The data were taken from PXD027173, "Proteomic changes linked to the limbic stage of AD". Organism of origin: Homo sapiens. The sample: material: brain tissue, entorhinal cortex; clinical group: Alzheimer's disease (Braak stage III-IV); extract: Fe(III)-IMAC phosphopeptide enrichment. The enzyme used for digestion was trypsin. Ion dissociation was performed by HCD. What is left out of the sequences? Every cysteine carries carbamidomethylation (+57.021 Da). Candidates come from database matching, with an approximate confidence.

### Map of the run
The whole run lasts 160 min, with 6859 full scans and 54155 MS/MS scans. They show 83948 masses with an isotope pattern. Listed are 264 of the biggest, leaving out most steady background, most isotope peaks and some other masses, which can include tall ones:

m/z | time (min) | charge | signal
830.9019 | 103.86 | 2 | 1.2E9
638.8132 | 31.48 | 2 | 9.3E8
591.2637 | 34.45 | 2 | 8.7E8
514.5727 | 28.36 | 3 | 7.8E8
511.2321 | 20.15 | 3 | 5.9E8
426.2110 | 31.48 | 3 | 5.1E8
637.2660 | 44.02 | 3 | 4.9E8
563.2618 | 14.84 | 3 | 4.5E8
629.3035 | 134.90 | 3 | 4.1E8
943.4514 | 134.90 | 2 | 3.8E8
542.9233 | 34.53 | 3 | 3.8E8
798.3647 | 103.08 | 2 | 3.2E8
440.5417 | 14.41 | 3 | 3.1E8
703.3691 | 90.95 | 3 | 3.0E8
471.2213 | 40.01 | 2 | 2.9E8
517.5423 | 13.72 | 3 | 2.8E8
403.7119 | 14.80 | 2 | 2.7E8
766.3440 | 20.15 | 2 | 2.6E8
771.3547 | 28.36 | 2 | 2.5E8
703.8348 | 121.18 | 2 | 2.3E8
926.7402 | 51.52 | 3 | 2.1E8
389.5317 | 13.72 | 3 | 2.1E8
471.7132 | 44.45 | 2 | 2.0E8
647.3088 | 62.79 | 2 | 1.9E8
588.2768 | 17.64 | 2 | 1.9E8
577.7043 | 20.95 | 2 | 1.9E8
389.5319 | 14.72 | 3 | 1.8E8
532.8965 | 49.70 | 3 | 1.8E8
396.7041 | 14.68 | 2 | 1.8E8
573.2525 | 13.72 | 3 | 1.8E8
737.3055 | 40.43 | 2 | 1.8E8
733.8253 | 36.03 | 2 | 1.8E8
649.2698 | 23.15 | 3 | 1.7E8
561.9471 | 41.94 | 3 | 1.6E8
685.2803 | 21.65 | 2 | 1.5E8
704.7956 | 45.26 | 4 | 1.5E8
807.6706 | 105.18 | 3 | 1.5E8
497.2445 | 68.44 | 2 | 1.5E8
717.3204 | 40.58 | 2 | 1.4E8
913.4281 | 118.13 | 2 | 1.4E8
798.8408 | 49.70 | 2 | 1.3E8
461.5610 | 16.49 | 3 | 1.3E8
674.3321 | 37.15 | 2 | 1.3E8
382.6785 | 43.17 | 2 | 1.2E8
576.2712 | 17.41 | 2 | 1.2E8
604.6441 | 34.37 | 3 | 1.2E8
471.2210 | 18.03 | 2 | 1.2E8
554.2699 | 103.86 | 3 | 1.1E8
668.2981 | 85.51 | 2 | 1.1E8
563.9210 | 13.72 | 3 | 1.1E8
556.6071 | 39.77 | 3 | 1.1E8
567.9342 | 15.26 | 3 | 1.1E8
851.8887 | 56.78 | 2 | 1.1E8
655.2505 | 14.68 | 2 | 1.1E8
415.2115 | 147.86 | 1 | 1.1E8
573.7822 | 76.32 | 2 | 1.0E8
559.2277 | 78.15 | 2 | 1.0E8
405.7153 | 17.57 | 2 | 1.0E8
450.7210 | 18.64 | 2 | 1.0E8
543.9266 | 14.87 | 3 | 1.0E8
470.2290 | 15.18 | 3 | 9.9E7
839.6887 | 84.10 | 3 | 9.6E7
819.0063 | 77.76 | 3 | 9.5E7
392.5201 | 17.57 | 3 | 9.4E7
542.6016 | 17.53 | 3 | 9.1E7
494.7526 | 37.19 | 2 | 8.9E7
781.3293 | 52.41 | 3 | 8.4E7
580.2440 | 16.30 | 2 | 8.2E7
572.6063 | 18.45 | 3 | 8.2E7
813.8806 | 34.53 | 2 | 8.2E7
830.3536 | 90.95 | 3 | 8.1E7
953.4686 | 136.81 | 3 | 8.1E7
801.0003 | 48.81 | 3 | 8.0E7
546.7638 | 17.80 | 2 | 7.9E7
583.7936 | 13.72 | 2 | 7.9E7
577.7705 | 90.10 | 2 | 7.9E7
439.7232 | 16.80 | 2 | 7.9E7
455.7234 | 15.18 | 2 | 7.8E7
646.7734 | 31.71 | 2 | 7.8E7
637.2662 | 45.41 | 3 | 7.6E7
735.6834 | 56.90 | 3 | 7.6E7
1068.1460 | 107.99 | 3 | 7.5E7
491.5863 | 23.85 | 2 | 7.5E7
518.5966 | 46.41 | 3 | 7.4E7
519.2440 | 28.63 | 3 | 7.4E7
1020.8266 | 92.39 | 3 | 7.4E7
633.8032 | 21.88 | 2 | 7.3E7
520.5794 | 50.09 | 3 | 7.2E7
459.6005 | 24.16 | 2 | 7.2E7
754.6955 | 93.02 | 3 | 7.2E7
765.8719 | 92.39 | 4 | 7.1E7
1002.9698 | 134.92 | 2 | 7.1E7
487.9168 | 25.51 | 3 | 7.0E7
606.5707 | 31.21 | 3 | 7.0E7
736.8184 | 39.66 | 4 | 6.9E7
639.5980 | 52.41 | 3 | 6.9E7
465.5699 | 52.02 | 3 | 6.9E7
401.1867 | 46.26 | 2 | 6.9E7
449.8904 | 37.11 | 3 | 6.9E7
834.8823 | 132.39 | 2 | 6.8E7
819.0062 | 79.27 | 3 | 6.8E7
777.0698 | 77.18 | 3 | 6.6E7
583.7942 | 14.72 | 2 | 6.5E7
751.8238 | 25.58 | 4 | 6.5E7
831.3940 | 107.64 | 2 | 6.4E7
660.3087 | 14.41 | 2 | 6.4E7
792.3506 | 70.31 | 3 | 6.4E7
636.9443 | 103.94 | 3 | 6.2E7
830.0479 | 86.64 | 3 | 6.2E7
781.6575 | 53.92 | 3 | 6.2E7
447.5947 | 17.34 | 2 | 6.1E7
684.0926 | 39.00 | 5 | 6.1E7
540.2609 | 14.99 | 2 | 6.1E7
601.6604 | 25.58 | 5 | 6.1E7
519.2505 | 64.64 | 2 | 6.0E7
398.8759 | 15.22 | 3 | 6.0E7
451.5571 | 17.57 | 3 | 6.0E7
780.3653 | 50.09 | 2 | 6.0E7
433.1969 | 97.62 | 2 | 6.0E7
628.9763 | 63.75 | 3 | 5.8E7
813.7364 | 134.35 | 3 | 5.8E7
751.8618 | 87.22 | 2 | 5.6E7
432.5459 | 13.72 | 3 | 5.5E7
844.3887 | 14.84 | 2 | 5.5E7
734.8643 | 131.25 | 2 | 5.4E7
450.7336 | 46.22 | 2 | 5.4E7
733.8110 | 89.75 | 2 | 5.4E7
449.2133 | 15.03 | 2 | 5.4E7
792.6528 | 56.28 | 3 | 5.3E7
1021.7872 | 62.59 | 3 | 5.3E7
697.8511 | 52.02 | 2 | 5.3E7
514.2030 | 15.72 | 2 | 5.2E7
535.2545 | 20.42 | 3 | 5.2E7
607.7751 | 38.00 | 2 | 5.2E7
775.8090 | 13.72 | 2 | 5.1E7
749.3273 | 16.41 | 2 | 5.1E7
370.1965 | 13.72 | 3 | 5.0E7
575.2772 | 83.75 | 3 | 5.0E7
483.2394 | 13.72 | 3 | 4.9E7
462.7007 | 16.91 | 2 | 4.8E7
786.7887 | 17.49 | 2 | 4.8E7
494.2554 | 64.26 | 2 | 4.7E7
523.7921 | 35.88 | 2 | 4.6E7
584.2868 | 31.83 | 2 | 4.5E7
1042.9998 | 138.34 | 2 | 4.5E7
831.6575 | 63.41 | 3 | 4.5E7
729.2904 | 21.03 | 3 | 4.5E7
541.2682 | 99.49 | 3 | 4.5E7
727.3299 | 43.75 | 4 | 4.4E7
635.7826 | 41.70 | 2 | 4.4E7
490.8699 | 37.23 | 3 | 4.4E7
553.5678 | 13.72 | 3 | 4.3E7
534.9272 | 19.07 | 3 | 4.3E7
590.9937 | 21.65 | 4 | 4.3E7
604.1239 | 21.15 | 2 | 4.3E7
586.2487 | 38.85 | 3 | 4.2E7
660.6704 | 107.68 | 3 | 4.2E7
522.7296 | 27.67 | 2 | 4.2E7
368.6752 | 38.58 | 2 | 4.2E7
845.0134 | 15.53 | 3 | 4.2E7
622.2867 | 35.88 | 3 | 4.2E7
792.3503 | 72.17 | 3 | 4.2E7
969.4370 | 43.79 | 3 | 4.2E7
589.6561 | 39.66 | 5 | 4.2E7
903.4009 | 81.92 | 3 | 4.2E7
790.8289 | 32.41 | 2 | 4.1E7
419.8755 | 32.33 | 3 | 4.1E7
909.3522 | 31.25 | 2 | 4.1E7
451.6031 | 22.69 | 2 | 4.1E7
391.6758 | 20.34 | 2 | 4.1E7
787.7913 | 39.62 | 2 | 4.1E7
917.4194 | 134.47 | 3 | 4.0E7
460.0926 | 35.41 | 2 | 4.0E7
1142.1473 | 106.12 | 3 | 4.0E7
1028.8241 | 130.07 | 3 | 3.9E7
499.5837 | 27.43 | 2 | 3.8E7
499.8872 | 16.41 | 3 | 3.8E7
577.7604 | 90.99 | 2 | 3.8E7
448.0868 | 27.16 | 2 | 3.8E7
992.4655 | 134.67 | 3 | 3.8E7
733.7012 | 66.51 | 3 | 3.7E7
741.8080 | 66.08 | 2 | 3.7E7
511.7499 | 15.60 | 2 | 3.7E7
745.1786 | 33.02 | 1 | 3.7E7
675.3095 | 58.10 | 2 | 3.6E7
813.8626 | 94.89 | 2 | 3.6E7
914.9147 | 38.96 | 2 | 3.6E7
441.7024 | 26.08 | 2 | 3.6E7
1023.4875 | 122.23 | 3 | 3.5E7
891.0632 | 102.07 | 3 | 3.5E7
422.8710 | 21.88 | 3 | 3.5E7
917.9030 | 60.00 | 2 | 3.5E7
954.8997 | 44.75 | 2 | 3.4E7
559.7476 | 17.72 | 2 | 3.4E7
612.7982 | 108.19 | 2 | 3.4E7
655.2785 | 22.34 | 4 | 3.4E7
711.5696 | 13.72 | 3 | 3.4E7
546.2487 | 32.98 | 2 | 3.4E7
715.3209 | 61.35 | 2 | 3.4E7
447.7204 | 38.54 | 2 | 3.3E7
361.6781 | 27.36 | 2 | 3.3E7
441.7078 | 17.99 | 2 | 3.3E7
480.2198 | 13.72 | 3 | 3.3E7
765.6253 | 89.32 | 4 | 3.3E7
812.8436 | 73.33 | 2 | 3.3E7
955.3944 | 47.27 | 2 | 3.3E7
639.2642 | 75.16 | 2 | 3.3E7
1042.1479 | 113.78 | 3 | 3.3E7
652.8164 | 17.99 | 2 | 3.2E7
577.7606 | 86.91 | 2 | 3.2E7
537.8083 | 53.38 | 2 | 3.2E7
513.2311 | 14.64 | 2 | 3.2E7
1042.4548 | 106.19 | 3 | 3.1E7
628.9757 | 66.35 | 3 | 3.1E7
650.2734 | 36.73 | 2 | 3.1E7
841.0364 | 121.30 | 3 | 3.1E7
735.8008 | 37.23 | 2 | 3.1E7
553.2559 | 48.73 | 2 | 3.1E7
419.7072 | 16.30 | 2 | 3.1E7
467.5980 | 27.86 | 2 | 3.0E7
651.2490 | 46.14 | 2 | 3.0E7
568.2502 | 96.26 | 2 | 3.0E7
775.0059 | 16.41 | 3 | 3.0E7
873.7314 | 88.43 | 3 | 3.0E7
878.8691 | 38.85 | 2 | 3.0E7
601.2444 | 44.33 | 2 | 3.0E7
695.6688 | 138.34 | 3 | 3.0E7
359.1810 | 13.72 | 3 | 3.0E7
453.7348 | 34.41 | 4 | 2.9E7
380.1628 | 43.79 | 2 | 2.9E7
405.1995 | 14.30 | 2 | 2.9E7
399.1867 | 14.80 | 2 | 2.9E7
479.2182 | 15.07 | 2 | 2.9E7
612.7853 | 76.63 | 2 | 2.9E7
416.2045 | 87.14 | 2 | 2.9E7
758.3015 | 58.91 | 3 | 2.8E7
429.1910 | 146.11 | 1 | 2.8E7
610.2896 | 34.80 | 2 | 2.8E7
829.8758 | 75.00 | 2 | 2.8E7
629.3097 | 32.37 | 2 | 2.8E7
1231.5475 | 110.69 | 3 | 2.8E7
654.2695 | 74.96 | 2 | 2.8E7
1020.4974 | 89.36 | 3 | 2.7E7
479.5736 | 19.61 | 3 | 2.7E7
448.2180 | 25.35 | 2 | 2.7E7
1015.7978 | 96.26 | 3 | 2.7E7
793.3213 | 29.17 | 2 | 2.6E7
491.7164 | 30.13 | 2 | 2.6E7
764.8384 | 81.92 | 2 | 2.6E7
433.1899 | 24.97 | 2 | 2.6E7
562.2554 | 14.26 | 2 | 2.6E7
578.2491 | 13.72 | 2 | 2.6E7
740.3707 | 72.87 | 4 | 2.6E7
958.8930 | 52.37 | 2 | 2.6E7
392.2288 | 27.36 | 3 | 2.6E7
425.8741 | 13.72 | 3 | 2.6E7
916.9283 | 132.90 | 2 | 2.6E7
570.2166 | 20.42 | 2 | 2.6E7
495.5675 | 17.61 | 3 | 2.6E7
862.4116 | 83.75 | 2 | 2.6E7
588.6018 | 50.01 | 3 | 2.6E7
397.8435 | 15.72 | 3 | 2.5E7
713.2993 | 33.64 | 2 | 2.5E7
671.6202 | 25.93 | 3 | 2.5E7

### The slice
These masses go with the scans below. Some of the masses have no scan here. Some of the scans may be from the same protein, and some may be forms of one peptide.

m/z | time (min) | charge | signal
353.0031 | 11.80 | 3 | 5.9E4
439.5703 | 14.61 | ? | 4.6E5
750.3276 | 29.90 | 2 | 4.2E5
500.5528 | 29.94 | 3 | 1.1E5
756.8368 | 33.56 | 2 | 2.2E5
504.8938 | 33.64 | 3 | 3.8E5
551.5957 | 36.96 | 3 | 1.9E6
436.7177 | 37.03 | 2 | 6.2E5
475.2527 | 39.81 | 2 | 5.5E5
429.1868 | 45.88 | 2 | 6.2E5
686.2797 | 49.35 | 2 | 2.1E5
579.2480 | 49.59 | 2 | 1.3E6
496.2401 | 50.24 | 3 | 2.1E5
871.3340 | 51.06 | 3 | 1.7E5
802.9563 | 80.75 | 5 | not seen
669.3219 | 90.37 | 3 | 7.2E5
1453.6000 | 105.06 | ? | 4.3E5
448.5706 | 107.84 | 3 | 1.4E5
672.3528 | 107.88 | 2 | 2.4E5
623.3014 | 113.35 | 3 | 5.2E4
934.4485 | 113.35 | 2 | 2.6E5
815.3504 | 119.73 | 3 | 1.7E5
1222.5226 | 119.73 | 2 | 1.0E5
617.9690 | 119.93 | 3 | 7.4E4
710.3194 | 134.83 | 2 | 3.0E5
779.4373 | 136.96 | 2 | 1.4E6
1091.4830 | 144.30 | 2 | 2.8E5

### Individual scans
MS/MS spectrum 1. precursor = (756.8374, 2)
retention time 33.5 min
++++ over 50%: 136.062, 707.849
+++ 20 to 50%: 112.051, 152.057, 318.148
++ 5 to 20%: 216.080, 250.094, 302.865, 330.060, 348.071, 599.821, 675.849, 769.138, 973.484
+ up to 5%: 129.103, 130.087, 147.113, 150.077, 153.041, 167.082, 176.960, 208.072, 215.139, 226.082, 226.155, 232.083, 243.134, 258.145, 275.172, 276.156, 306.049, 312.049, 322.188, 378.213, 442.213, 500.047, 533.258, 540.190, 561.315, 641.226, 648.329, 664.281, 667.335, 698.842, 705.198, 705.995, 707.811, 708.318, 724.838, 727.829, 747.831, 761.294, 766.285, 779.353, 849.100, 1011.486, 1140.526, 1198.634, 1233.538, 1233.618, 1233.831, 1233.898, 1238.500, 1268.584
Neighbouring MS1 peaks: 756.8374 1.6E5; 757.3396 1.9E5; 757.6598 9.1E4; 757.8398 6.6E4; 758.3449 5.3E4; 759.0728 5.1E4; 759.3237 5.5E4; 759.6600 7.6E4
Identified fragments: 147.113 y1; 275.172 y2; 533.258 y4; 973.484 y8; 1198.634 y10; 599.821 y10++; 540.190 b4; 766.285 b6; 1238.500 b10; 129.103 y1-H2O; 130.087 y1-NH3; 258.145 y2-NH3; 442.213 b4-H3PO4; 1011.486 b9-H3PO4; 1140.526 b10-H3PO4; 1268.584 b11-H3PO4; 707.849 precursor-H3PO4++; 724.838 precursor-CH4SO++; 747.831 precursor-H2O++
Potential peptides:
1. M[Oxidation]S[Phospho]PKPELTEEQK 99%
From: Centrin-2 (CETN2, P41208)

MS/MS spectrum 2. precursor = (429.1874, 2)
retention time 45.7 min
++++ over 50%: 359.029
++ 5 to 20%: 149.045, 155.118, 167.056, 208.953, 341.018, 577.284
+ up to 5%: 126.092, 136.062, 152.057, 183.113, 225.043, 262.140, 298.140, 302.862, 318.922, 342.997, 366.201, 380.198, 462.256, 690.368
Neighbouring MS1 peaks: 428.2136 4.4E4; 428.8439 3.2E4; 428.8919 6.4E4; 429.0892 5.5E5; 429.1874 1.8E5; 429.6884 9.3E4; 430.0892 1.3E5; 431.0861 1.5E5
Identified fragments: 262.140 y2; 462.256 y4; 577.284 y5; 690.368 y6; 183.113 b2-H3PO4; 298.140 b3-H3PO4; 380.198 precursor-H3PO4++
Potential peptides:
1. S[Phospho]LDSLDK 70%
2. S[Phospho]LDSIDK 20%
From: Protein furry homolog (FRY, Q5TBA9) (or a close relative)

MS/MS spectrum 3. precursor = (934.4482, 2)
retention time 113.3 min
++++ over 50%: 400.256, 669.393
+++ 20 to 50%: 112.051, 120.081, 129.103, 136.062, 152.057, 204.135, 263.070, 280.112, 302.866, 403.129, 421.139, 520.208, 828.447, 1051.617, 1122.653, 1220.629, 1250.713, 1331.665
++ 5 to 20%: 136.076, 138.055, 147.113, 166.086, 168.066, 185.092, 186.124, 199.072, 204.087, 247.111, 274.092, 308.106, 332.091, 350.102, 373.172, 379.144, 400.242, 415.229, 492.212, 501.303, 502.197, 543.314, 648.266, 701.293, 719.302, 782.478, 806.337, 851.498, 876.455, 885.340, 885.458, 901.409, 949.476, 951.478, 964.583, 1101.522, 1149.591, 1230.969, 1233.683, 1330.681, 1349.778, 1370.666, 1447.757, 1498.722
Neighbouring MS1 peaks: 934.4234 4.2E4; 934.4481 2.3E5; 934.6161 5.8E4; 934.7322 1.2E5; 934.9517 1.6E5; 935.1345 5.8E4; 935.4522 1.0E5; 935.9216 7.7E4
Identified fragments: 147.113 y1; 204.135 y2; 400.256 y4; 501.303 y5; 669.393 y7; 782.478 y8; 949.476 y9; 1149.591 y11; 1220.629 y12; 1447.757 y14; 263.070 b2; 350.102 b3; 421.139 b4; 520.208 b5; 648.266 b6; 719.302 b7; 806.337 b8; 129.103 y1-H2O; 186.124 y2-H2O; 851.498 y9-H3PO4; 964.583 y10-H3PO4; 1051.617 y11-H3PO4; 1122.653 y12-H3PO4; 1250.713 y13-H3PO4; 1330.681 y13-H2O; 1331.665 y13-NH3; 1349.778 y14-H3PO4; 199.072 b2-CH4SO; 332.091 b3-H2O; 403.129 b4-H2O; 502.197 b5-H2O; 701.293 b7-H2O; 901.409 b9-H2O; 1101.522 b11-H3PO4; 1370.666 b14-H3PO4; 492.212 a5; 885.458 precursor-H3PO4++; 373.172 DSAV internal
Potential peptides:
1. M[Oxidation]DSAVQASLS[Phospho]LPATPVGK 99%
From: Nuclear distribution protein nudE-like 1 (NDEL1, Q9GZM8)

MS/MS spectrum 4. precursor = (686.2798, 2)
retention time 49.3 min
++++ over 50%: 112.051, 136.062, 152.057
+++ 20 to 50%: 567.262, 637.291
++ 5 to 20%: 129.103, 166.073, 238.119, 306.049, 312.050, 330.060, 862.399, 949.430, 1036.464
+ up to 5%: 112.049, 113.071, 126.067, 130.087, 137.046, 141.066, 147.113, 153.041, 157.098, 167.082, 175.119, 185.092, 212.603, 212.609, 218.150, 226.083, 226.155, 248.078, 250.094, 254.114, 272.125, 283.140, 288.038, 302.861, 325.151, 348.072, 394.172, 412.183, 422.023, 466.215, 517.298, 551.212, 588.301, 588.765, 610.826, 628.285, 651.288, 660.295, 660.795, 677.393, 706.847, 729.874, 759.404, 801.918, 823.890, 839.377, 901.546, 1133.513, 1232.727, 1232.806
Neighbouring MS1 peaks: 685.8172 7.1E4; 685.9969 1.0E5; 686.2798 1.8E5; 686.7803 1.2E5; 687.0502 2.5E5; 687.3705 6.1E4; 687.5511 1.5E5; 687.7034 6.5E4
Identified fragments: 147.113 y1; 551.212 y4; 862.399 y7; 949.430 y8; 1036.464 y9; 1133.513 y10; 567.262 y10++; 129.103 y1-H2O; 130.087 y1-NH3; 466.215 y8-H2O++; 141.066 b2-H3PO4; 238.119 b3-H3PO4; 325.151 b4-H3PO4; 412.183 b5-H3PO4; 637.291 precursor-H3PO4++; 254.114 PSS-H2O internal; 272.125 PSS internal
Potential peptides:
1. S[Phospho]APSSPTLDCEK 99%
From: Nuclear distribution protein nudE-like 1 (NDEL1, Q9GZM8)

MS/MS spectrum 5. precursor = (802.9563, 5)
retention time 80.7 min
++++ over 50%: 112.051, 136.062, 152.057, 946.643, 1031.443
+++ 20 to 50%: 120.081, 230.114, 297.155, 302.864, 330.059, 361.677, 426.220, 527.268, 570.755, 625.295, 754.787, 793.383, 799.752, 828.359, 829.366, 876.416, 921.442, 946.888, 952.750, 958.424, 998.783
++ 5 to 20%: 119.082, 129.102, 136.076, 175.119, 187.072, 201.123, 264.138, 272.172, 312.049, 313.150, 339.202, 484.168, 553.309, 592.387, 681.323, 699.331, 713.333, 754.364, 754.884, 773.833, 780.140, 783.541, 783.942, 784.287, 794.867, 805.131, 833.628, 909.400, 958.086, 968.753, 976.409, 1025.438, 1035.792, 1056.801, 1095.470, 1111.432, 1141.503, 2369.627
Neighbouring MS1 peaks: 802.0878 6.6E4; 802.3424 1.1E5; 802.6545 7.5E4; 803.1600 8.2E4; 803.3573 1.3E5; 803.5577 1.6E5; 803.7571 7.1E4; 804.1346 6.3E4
Identified fragments: 175.119 y1; 426.220 y4; 527.268 y5; 264.138 y5++; 713.333 y7; 828.359 y8; 570.755 y11++; 625.295 b7; 793.383 b9; 921.442 b10; 1025.438 y10-H2O; 1095.470 y21-H2O++; 297.155 QPA internal; 313.150 PSQ internal; 120.081 F immonium; 136.076 Y immonium
Potential peptides:
1. VPGGGEQPAQPNGWQYHS[Phospho]PSRPGSTAFPSQDGETGGHR 60%
2. VPGGGEQPAQPNGWQYHSPS[Phospho]RPGSTAFPSQDGETGGHR 10%
3. VPGGGEQPAQPNGWQYHSPSRPGS[Phospho]TAFPSQDGETGGHR 10%
4. VPGGGEQPAQPNGWQYHSPSRPGST[Phospho]AFPSQDGETGGHR 5%
From: Pleckstrin homology domain-containing family A member 6 (PLEKHA6, Q9Y2H5)

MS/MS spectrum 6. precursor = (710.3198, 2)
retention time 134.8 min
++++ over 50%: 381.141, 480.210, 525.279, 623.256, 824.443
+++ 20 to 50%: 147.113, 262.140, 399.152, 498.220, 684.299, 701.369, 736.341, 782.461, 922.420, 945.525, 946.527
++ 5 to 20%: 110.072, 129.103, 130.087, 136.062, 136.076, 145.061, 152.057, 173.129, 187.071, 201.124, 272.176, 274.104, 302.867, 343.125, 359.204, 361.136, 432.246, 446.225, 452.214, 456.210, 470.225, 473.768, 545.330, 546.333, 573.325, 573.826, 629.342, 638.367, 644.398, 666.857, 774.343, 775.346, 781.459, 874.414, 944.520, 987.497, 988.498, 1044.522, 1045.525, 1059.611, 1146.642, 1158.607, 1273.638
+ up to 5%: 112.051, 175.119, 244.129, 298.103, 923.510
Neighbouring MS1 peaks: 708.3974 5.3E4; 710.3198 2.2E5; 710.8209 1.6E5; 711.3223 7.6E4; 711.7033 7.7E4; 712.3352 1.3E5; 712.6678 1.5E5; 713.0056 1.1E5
Identified fragments: 175.119 y1; 359.204 y3; 623.256 y5; 736.341 y6; 922.420 y7; 298.103 b3; 399.152 b4; 498.220 b5; 684.299 b6; 525.279 y5-H3PO4; 638.367 y6-H3PO4; 824.443 y7-H3PO4; 923.510 y8-H3PO4; 381.141 b4-H2O; 480.210 b5-H2O; 470.225 a5; 173.129 TV-CO internal; 187.071 DA internal; 201.124 TV internal
Potential peptides:
1. [Gln->pyro-Glu]-QDATVWIPS[Phospho]PSR 98%
From: Pleckstrin homology domain-containing family A member 6 (PLEKHA6, Q9Y2H5)

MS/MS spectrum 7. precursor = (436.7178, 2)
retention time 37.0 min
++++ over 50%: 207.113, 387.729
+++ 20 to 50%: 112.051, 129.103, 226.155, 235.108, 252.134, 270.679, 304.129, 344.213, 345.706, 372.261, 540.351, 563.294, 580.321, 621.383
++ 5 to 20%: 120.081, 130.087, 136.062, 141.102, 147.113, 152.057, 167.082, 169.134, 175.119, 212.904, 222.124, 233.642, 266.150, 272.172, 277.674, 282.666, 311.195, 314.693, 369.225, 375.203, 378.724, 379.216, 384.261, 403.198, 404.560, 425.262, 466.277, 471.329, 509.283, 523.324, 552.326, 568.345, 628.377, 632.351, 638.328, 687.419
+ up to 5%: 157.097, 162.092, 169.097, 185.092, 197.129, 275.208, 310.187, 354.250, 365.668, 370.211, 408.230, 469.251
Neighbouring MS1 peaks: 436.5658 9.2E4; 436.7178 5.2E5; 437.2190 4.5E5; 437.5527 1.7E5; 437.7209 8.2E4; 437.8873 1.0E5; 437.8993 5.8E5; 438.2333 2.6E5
Identified fragments: 147.113 y1; 275.208 y2; 372.261 y3; 471.329 y4; 638.328 y5; 235.108 b2; 129.103 y1-H2O; 130.087 y1-NH3; 354.250 y3-H2O; 540.351 y5-H3PO4; 270.679 y5-H3PO4++; 687.419 y6-H3PO4; 344.213 y6-H3PO4++; 304.129 b3-H3PO4; 403.198 b4-H3PO4; 207.113 a2; 387.729 precursor-H3PO4++; 169.134 VP-CO internal; 197.129 VP internal; 226.155 PK internal; 120.081 F immonium
Potential peptides:
1. SFS[Phospho]VPKK 99%
From: Protein furry homolog (FRY, Q5TBA9)

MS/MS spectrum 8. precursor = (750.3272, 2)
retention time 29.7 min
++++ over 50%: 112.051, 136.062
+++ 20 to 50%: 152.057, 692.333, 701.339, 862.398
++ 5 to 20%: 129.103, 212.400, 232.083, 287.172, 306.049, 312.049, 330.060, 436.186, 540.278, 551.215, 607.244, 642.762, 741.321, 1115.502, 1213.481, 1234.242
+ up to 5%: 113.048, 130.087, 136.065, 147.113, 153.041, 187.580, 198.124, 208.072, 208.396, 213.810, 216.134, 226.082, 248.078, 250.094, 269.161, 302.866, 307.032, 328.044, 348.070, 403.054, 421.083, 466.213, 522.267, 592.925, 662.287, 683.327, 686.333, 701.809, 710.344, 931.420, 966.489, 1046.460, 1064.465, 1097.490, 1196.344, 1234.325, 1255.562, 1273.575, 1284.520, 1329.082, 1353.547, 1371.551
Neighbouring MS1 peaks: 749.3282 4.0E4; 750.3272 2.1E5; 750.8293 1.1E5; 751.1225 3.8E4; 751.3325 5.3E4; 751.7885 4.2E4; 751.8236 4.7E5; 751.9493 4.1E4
Relative to scan 4, the neutral mass is about 128.09 Da heavier. Recurring here: that scan's y1, y4 and y7.
Identified fragments: 147.113 y1; 436.186 y3; 551.215 y4; 862.398 y7; 1213.481 y10; 607.244 y10++; 1284.520 y11; 642.762 y11++; 1371.551 y12; 216.134 b2; 287.172 b3; 1064.465 b10; 1353.547 b12; 129.103 y1-H2O; 130.087 y1-NH3; 1115.502 y10-H3PO4; 1273.575 y12-H3PO4; 198.124 b2-H2O; 269.161 b3-H2O; 540.278 b6-H3PO4; 931.420 b9-H2O; 966.489 b10-H3PO4; 1046.460 b10-H2O; 1255.562 b12-H3PO4; 701.339 precursor-H3PO4++; 741.321 precursor-H2O++
Potential peptides:
1. KSAPSS[Phospho]PTLDCEK 98%
From: Nuclear distribution protein nudE-like 1 (NDEL1, Q9GZM8)

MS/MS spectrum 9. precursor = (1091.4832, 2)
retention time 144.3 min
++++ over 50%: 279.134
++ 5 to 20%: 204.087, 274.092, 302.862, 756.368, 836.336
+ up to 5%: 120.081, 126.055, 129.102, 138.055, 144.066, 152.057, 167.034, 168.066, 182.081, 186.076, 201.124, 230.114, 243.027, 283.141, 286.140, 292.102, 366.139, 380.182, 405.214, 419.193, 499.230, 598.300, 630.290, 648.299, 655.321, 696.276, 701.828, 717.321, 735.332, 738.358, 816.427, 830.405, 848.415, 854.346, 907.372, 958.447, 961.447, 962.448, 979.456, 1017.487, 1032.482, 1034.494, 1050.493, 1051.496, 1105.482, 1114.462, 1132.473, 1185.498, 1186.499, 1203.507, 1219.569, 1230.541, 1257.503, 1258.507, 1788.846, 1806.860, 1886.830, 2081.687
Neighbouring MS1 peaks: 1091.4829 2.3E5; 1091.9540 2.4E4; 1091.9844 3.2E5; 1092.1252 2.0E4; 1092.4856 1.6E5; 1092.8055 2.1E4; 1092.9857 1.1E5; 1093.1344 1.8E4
Identified fragments: 182.081 y1; 279.134 y2; 380.182 y3; 1132.473 y10; 1203.507 y11; 286.140 b3; 648.299 b7; 735.332 b8; 848.415 b9; 979.456 b10; 1050.493 b11; 419.193 y4-H2O; 1034.494 y10-H3PO4; 1114.462 y10-H2O; 1185.498 y11-H2O; 630.290 b7-H2O; 717.321 b8-H2O; 830.405 b9-H2O; 961.447 b10-H2O; 1032.482 b11-H2O; 201.124 SI internal; 283.141 PAN internal; 405.214 FVGT internal; 696.276 PANS[Phospho]FV internal; 120.081 F immonium; 1051.496 b11 M+1; 1186.499 y11-H2O M+1
Potential peptides:
1. LGDFGSASIMAPANS[Phospho]FVGTPY 85%
From: Serine/threonine-protein kinase TAO2 (TAOK2, Q9UL54)

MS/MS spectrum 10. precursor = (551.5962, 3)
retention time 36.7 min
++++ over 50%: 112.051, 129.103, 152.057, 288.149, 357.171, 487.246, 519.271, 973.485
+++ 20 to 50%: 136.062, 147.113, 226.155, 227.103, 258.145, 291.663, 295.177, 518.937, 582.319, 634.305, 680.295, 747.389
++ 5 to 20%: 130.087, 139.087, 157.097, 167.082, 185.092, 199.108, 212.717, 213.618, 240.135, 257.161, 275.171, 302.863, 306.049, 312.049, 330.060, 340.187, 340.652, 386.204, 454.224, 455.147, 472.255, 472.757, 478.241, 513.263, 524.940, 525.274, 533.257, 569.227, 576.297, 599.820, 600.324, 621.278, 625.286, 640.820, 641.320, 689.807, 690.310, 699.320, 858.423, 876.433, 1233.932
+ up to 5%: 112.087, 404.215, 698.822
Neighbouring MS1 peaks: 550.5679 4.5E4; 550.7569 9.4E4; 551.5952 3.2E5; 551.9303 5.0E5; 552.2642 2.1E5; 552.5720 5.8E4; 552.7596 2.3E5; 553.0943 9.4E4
Against scan 1, the neutral mass is about 140.11 Da heavier. Recurring here: that scan's y1, y2, y4, y8 and y10++. Moved by the same mass: that scan's b4 to 680.295 (b5 here).
Identified fragments: 147.113 y1; 275.171 y2; 404.215 y3; 533.257 y4; 634.305 y5; 747.389 y6; 876.433 y7; 973.485 y8; 487.246 y8++; 599.820 y10++; 288.149 b2; 455.147 b3; 680.295 b5; 340.652 b5++; 625.286 b10++; 689.807 b11++; 129.103 y1-H2O; 130.087 y1-NH3; 257.161 y2-H2O; 258.145 y2-NH3; 386.204 y3-H2O; 858.423 y7-H2O; 478.241 y8-H2O++; 357.171 b3-H3PO4; 454.224 b4-H3PO4; 582.319 b5-H3PO4; 291.663 b5-H3PO4++; 340.187 b6-H3PO4++; 576.297 b10-H3PO4++; 640.820 b11-H3PO4++; 518.937 precursor-H3PO4+++; 199.108 PE-CO internal; 226.155 PK internal; 227.103 PE internal; 699.320 PELTEE internal; 112.087 R-NH3 immonium; 600.324 y10++ M+1; 641.320 b11-H3PO4++ M+1
Potential peptides:
1. RMS[Phospho]PKPELTEEQK 99%
From: Centrin-2 (CETN2, P41208)

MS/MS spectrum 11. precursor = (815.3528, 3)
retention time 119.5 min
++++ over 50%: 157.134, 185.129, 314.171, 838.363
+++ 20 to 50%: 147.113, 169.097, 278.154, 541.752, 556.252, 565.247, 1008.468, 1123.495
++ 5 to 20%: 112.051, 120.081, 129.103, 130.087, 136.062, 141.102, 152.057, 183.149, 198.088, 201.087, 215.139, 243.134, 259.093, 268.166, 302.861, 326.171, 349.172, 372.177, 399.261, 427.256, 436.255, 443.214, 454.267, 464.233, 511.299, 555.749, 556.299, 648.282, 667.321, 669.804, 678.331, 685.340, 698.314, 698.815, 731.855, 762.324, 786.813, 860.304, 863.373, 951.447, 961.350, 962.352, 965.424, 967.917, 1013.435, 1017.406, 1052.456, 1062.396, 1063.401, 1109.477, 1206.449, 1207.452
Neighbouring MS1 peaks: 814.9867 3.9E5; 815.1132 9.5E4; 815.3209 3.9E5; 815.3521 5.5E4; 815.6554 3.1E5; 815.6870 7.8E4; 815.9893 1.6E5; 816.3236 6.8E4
Identified fragments: 147.113 y1; 349.172 y3; 565.247 y5; 678.331 y6; 838.363 y7; 951.447 y8; 1008.468 y9; 1123.495 y10; 667.321 y12++; 169.097 b2; 268.166 b3; 454.267 b5; 129.103 y1-H2O; 130.087 y1-NH3; 436.255 b5-H2O; 1013.435 b11-H3PO4; 141.102 a2; 326.171 PLD internal
Potential peptides:
1. APVSVSCGGES[Phospho]PLDGICLSESDK 80%
2. APVSVS[Phospho]CGGESPLDGICLSESDK 15%
From: Transforming acidic coiled-coil-containing protein 1 (TACC1, O75410)

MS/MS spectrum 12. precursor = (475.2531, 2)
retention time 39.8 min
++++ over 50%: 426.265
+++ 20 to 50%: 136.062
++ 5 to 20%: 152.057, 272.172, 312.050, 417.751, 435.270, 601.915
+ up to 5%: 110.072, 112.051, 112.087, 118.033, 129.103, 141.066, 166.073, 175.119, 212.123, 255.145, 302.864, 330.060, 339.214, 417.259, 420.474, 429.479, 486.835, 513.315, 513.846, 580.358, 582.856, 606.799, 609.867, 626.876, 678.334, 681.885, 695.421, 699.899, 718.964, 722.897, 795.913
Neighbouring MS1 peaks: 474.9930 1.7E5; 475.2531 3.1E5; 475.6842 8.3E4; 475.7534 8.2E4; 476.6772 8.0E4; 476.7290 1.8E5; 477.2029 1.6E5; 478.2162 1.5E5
Identified fragments: 175.119 y1; 272.172 y2; 513.315 y4; 678.334 b5; 255.145 y2-NH3; 695.421 y6-H3PO4; 339.214 b3-H3PO4; 580.358 b5-H3PO4; 426.265 precursor-H3PO4++; 112.087 R-NH3 immonium
Potential peptides:
1. RLS[Phospho]LQPR 95%
From: Pleckstrin homology domain-containing family A member 6 (PLEKHA6, Q9Y2H5)

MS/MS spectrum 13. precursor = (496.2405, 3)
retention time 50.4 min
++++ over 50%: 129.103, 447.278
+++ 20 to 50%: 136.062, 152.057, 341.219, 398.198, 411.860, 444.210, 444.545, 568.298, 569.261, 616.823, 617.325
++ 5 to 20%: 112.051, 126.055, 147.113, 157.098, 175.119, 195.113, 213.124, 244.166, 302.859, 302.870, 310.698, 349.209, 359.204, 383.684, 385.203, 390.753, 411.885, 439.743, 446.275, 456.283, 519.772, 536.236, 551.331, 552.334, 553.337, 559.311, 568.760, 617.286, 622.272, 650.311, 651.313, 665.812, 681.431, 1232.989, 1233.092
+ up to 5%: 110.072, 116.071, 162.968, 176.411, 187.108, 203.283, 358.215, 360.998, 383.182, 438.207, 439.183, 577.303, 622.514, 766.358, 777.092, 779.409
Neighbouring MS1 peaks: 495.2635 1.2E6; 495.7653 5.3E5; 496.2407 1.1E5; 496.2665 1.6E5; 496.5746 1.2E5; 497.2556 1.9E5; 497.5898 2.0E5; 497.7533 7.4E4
Identified fragments: 175.119 y1; 359.204 y3; 398.198 y6++; 568.760 y9++; 617.286 y10++; 411.860 y10+++; 665.812 y11++; 444.210 y11+++; 157.098 b2; 577.303 b6; 349.209 y6-H3PO4++; 519.772 y9-H3PO4++; 568.298 y10-H3PO4++; 616.823 y11-H3PO4++; 129.103 a2; 439.183 PPED internal; 536.236 PPPED internal; 444.545 y11+++ M+1; 617.325 y11-H3PO4++ M+1
Potential peptides:
1. GVPPPEDLRS[Phospho]PSR 98%
From: Pleckstrin homology domain-containing family A member 6 (PLEKHA6, Q9Y2H5)

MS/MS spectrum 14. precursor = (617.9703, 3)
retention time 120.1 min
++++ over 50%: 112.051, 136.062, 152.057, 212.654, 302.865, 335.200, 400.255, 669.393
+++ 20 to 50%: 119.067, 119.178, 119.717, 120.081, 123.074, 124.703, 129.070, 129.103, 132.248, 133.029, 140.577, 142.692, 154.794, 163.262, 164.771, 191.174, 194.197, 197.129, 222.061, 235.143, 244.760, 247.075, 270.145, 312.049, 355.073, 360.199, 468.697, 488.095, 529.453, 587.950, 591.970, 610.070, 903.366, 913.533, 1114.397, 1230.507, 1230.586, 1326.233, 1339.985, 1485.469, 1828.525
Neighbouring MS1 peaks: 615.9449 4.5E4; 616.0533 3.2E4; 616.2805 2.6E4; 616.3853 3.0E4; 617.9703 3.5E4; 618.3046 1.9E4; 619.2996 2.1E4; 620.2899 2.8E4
Identified fragments: 400.255 y4; 669.393 y7; 335.200 y7++; 247.075 b2; 129.103 y1-H2O
Potential peptides:
1. MDSAVQASLS[Phospho]LPATPVGK 25%
2. MDSAVQAS[Phospho]LSLPATPVGK 25%
3. MDS[Phospho]AVQASLSLPATPVGK 5%
From: Nuclear distribution protein nudE-like 1 (NDEL1, Q9GZM8), if the peptide is right

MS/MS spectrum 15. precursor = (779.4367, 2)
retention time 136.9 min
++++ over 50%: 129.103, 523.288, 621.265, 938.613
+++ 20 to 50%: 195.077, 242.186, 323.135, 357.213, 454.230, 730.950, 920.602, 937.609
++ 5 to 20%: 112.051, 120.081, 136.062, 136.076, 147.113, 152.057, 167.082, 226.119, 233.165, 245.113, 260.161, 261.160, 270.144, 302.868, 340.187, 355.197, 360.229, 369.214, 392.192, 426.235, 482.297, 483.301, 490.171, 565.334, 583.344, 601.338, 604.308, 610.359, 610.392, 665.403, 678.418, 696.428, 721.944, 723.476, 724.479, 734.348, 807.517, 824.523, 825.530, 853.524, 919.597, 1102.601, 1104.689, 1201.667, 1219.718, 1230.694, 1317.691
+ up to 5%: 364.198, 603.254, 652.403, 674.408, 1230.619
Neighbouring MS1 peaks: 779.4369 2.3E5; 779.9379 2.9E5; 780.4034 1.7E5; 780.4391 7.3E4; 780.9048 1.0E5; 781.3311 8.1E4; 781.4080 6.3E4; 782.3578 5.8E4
Identified fragments: 260.161 y2; 357.213 y3; 621.265 y5; 734.348 y6; 242.186 b2; 610.392 b6; 723.476 b7; 824.523 b8; 937.609 b9; 1201.667 b11; 601.338 b11++; 340.187 y3-NH3; 426.235 y4-H3PO4; 523.288 y5-H3PO4; 603.254 y5-H2O; 919.597 b9-H2O; 369.214 PTGL internal; 482.297 PTGLL internal; 490.171 PS[Phospho]PQ internal; 583.344 PTGLLT internal
Potential peptides:
1. IKPTGLLTIPS[Phospho]PQI 99%
From: TBC domain-containing protein kinase-like protein (TBCK, Q8TEA7)

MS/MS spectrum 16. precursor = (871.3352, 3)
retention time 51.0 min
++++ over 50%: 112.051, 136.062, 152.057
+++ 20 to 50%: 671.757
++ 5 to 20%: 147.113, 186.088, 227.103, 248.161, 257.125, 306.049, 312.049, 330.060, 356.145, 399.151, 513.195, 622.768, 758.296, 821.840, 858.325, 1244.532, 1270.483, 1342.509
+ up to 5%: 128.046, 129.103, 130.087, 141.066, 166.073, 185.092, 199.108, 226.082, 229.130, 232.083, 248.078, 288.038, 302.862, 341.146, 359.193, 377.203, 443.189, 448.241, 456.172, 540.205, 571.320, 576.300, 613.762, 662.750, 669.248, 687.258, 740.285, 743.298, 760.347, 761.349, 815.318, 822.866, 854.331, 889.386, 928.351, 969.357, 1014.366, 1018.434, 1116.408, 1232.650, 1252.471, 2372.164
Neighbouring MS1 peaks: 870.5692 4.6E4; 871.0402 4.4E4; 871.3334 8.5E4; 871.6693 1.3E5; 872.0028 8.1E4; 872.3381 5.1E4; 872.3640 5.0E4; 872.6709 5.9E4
Identified fragments: 147.113 y1; 248.161 y2; 377.203 y3; 448.241 y4; 576.300 y5; 743.298 y6; 858.325 y7; 1116.408 y9; 1342.509 y11; 671.757 y11++; 186.088 b3; 257.125 b4; 443.189 b6; 687.258 b8; 758.296 b9; 815.318 b10; 1270.483 b15; 129.103 y1-H2O; 130.087 y1-NH3; 359.193 y3-H2O; 760.347 y7-H3PO4; 889.386 y8-H3PO4; 969.357 y8-H2O; 1018.434 y9-H3PO4; 1244.532 y11-H3PO4; 622.768 y11-H3PO4++; 662.750 y11-H2O++; 821.840 y15-H3PO4++; 540.205 b7-H2O; 669.248 b8-H2O; 740.285 b9-H2O; 854.331 b11-H2O; 1252.471 b15-H2O; 229.130 a4; 341.146 GGPE internal; 356.145 PEE internal; 399.151 PEGD internal
Potential peptides:
1. GGAAGEDEAGGPEGDPEEEDS[Phospho]QAETK 99%
From: Transforming acidic coiled-coil-containing protein 1 (TACC1, O75410)

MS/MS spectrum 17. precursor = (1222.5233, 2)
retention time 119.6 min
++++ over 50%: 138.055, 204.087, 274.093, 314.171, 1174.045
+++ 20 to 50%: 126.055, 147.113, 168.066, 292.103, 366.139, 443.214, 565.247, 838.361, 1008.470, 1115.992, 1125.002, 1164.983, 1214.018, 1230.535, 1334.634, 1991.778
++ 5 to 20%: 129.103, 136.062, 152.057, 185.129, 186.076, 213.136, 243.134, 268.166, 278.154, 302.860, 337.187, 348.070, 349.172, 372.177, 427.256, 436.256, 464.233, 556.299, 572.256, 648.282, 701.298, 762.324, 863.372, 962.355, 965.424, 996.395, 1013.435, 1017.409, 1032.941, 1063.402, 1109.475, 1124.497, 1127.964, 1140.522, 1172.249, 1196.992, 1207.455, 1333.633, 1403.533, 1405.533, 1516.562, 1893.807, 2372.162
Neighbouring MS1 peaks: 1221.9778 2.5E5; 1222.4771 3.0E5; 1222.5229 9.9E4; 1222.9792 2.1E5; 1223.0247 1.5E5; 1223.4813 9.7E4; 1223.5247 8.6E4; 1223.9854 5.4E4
Identified fragments: 147.113 y1; 349.172 y3; 565.247 y5; 838.361 y7; 1008.470 y9; 1333.633 y12; 268.166 b3; 129.103 y1-H2O; 337.187 b4-H2O; 436.256 b5-H2O; 1013.435 b11-H3PO4; 1214.018 precursor-NH3++; 1334.634 y12 M+1
Potential peptides:
1. APVSVSCGGES[Phospho]PLDGICLSESDK 55%
2. APVS[Phospho]VSCGGESPLDGICLSESDK 20%
3. APVSVS[Phospho]CGGESPLDGICLSESDK 10%
From: Transforming acidic coiled-coil-containing protein 1 (TACC1, O75410)

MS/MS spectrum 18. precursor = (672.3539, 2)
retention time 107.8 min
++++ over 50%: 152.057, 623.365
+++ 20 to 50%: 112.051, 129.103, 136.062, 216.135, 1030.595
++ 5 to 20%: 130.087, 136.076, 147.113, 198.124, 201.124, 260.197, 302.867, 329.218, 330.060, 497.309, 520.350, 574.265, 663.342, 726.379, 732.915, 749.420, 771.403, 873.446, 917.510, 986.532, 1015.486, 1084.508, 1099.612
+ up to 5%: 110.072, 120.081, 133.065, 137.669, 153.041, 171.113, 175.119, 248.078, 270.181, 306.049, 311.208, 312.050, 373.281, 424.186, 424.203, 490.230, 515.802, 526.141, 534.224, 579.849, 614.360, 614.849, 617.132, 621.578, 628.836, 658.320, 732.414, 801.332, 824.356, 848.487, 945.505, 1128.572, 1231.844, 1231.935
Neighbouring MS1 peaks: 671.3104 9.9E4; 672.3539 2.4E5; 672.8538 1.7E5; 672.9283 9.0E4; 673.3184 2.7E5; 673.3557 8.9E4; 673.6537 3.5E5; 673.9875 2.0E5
Identified fragments: 147.113 y1; 260.197 y2; 373.281 y3; 520.350 y4; 749.420 y6; 848.487 y7; 1015.486 y8; 1128.572 y9; 628.836 y10++; 216.135 b2; 329.218 b3; 824.356 b7; 1084.508 b9; 129.103 y1-H2O; 130.087 y1-NH3; 917.510 y8-H3PO4; 1030.595 y9-H3PO4; 515.802 y9-H3PO4++; 579.849 y10-H3PO4++; 198.124 b2-H2O; 311.208 b3-H2O; 497.309 b5-H3PO4; 726.379 b7-H3PO4; 873.446 b8-H3PO4; 986.532 b9-H3PO4; 1099.612 b10-H3PO4; 623.365 precursor-H3PO4++; 663.342 precursor-H2O++; 490.230 NDFI internal; 120.081 F immonium
Potential peptides:
1. SKIS[Phospho]VNDFIIK 99%
From: Dihydrolipoyllysine-residue acetyltransferase component of pyruvate dehydrogenase complex, mitochondrial (DLAT, P10515)

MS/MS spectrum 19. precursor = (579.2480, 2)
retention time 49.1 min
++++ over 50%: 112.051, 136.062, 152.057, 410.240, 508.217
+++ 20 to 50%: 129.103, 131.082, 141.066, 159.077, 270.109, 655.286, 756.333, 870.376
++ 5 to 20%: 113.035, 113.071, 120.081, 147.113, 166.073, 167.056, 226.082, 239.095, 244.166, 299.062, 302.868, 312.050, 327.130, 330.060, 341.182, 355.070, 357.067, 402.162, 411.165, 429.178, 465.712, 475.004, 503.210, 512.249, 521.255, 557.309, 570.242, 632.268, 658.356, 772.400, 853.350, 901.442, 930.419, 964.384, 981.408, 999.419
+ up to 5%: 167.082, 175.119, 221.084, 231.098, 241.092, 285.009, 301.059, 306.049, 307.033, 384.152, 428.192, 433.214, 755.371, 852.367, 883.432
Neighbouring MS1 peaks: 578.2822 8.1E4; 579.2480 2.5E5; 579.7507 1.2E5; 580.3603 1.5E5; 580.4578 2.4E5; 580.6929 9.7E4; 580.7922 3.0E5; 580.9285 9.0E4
Identified fragments: 147.113 y1; 244.166 y2; 411.165 y3; 508.217 y4; 655.286 y5; 756.333 y6; 870.376 y7; 999.419 y8; 159.077 b2; 402.162 b4; 503.210 b5; 129.103 y1-H2O; 410.240 y4-H3PO4; 557.309 y5-H3PO4; 658.356 y6-H3PO4; 772.400 y7-H3PO4; 852.367 y7-H2O; 853.350 y7-NH3; 901.442 y8-H3PO4; 981.408 y8-H2O; 141.066 b2-H2O; 270.109 b3-H2O; 384.152 b4-H2O; 632.268 b6-H2O; 131.082 a2; 570.242 precursor-H2O++; 231.098 TE internal; 120.081 F immonium
Potential peptides:
1. GTENTFPS[Phospho]PK 99%
From: Nuclear distribution protein nudE-like 1 (NDEL1, Q9GZM8)

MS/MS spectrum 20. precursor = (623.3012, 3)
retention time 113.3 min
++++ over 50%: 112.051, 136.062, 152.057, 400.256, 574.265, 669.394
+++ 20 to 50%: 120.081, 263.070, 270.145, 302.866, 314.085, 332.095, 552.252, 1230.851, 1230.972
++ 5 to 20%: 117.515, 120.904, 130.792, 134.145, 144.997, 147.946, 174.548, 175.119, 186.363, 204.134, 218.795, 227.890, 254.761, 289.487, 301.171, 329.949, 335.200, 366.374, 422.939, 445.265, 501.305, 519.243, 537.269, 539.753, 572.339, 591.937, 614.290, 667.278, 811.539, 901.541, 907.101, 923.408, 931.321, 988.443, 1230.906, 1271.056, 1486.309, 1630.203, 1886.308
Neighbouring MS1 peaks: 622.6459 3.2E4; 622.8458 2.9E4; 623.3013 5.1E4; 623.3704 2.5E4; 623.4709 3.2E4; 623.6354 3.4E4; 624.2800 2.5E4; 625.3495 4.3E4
Identified fragments: 204.134 y2; 400.256 y4; 501.305 y5; 572.339 y6; 669.394 y7; 335.200 y7++; 263.070 b2; 332.095 b3-H2O; 988.443 b10-H3PO4; 270.145 PAT internal
Potential peptides:
1. M[Oxidation]DSAVQAS[Phospho]LSLPATPVGK 35%
2. M[Oxidation]DS[Phospho]AVQASLSLPATPVGK 30%
3. M[Oxidation]DSAVQASLS[Phospho]LPATPVGK 25%
From: Nuclear distribution protein nudE-like 1 (NDEL1, Q9GZM8)

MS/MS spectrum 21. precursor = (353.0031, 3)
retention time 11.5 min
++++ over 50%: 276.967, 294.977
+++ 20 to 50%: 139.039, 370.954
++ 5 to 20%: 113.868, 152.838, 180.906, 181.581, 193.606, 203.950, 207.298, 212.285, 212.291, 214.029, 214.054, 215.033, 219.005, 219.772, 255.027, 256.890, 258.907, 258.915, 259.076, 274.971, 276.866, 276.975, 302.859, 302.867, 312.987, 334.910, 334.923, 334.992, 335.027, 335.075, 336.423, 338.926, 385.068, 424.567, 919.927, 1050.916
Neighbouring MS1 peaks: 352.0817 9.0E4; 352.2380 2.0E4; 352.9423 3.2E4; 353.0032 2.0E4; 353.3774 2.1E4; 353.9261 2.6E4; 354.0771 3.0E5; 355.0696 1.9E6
Identified fragments: none
Potential peptides: none found

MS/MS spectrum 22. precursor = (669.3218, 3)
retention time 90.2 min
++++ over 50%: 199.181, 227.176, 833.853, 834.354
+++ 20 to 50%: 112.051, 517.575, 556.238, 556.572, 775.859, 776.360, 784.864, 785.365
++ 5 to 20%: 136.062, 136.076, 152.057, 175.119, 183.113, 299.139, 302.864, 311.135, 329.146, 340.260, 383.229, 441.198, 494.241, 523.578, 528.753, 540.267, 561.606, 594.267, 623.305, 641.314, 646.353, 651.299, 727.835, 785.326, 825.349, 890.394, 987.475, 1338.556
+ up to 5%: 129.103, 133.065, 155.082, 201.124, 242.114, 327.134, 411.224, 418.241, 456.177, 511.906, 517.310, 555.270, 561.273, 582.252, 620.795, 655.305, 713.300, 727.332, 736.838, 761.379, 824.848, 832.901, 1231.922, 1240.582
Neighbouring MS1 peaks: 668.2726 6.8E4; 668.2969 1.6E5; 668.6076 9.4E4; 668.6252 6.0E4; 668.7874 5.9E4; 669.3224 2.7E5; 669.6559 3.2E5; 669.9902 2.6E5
Identified fragments: 175.119 y1; 418.241 y3; 517.310 y4; 646.353 y5; 761.379 y6; 987.475 y8; 494.241 y8++; 1338.556 y11; 713.300 y12++; 785.326 y14++; 833.853 y15++; 556.238 y15+++; 890.394 y16++; 227.176 b2; 340.260 b3; 528.753 y9-H3PO4++; 1240.582 y11-H3PO4; 620.795 y11-H3PO4++; 784.864 y15-H3PO4++; 824.848 y15-H2O++; 199.181 a2; 242.114 PGS internal; 329.146 PGSS internal; 556.572 y15+++ M+1; 785.365 y15-H3PO4++ M+1; 825.349 y15-H2O++ M+1; 834.354 y15++ M+1
Potential peptides:
1. LLLPGSSPSS[Phospho]PEDEVKDR 98%
From: Protein furry homolog (FRY, Q5TBA9)

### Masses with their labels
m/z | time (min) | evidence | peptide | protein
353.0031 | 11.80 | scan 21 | no label | -
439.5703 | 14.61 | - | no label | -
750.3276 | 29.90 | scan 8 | KSAPSS[Phospho]PTLDCEK | NDEL1
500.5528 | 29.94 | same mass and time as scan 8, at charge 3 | KSAPSS[Phospho]PTLDCEK | NDEL1
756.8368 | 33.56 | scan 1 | M[Oxidation]S[Phospho]PKPELTEEQK | CETN2
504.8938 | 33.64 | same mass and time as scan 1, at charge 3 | M[Oxidation]S[Phospho]PKPELTEEQK | CETN2
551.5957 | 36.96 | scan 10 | RMS[Phospho]PKPELTEEQK | CETN2
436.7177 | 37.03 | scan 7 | SFS[Phospho]VPKK | FRY
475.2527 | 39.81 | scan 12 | RLS[Phospho]LQPR | PLEKHA6
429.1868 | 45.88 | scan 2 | S[Phospho]LDSLDK (I or L uncertain) | FRY (or a close relative)
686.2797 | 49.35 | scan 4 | S[Phospho]APSSPTLDCEK | NDEL1
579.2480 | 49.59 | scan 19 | GTENTFPS[Phospho]PK | NDEL1
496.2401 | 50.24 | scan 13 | GVPPPEDLRS[Phospho]PSR | PLEKHA6
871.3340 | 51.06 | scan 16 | GGAAGEDEAGGPEGDPEEEDS[Phospho]QAETK | TACC1
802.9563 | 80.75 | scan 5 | VPGGGEQPAQPNGWQYHS[Phospho]PSRPGSTAFPSQDGETGGHR (site uncertain) | PLEKHA6
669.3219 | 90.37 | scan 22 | LLLPGSSPSS[Phospho]PEDEVKDR | FRY
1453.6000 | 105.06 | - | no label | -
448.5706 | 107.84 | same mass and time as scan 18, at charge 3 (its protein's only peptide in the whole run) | SKIS[Phospho]VNDFIIK | DLAT (rests on one peptide)
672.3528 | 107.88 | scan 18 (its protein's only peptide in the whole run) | SKIS[Phospho]VNDFIIK | DLAT (rests on one peptide)
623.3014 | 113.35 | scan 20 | M[Oxidation]DSAVQAS[Phospho]LSLPATPVGK (site uncertain) | NDEL1
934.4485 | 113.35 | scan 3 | M[Oxidation]DSAVQASLS[Phospho]LPATPVGK | NDEL1
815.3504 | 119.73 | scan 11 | APVSVSCGGES[Phospho]PLDGICLSESDK (site uncertain) | TACC1
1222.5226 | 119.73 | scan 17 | APVSVSCGGES[Phospho]PLDGICLSESDK (site uncertain) | TACC1
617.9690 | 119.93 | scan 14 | MDSAVQASLS[Phospho]LPATPVGK (only a guess) | NDEL1, if the peptide is right
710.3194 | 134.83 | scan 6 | [Gln->pyro-Glu]-QDATVWIPS[Phospho]PSR | PLEKHA6
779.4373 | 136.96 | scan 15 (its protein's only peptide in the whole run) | IKPTGLLTIPS[Phospho]PQI | TBCK (rests on one peptide)
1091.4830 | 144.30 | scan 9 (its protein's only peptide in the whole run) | LGDFGSASIMAPANS[Phospho]FVGTPY | TAOK2 (rests on one peptide)

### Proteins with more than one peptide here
- Scans 1 and 10: 2 peptides of Centrin-2 (CETN2, P41208). These scans cover residues 18-30 of its 172 residues.
- Scans 2, 7 and 22: 3 peptides of Protein furry homolog (FRY, Q5TBA9). These scans cover residues 1374-1391, 1981-1987 and 2487-2493 of its 3013 residues. 1 of the peptides could also come from a close relative.
- Scans 3, 4, 8, 19 and 20: 4 peptides of Nuclear distribution protein nudE-like 1 (NDEL1, Q9GZM8). These scans cover residues 193-233 of its 345 residues. Scan 14 may belong here too.
- Scans 5, 6, 12 and 13: 4 peptides of Pleckstrin homology domain-containing family A member 6 (PLEKHA6, Q9Y2H5). These scans cover residues 259-296, 327-339, 418-429 and 446-452 of its 1048 residues.
- Scans 11, 16 and 17: 2 peptides of Transforming acidic coiled-coil-containing protein 1 (TACC1, O75410). These scans cover residues 24-49 and 581-603 of its 805 residues.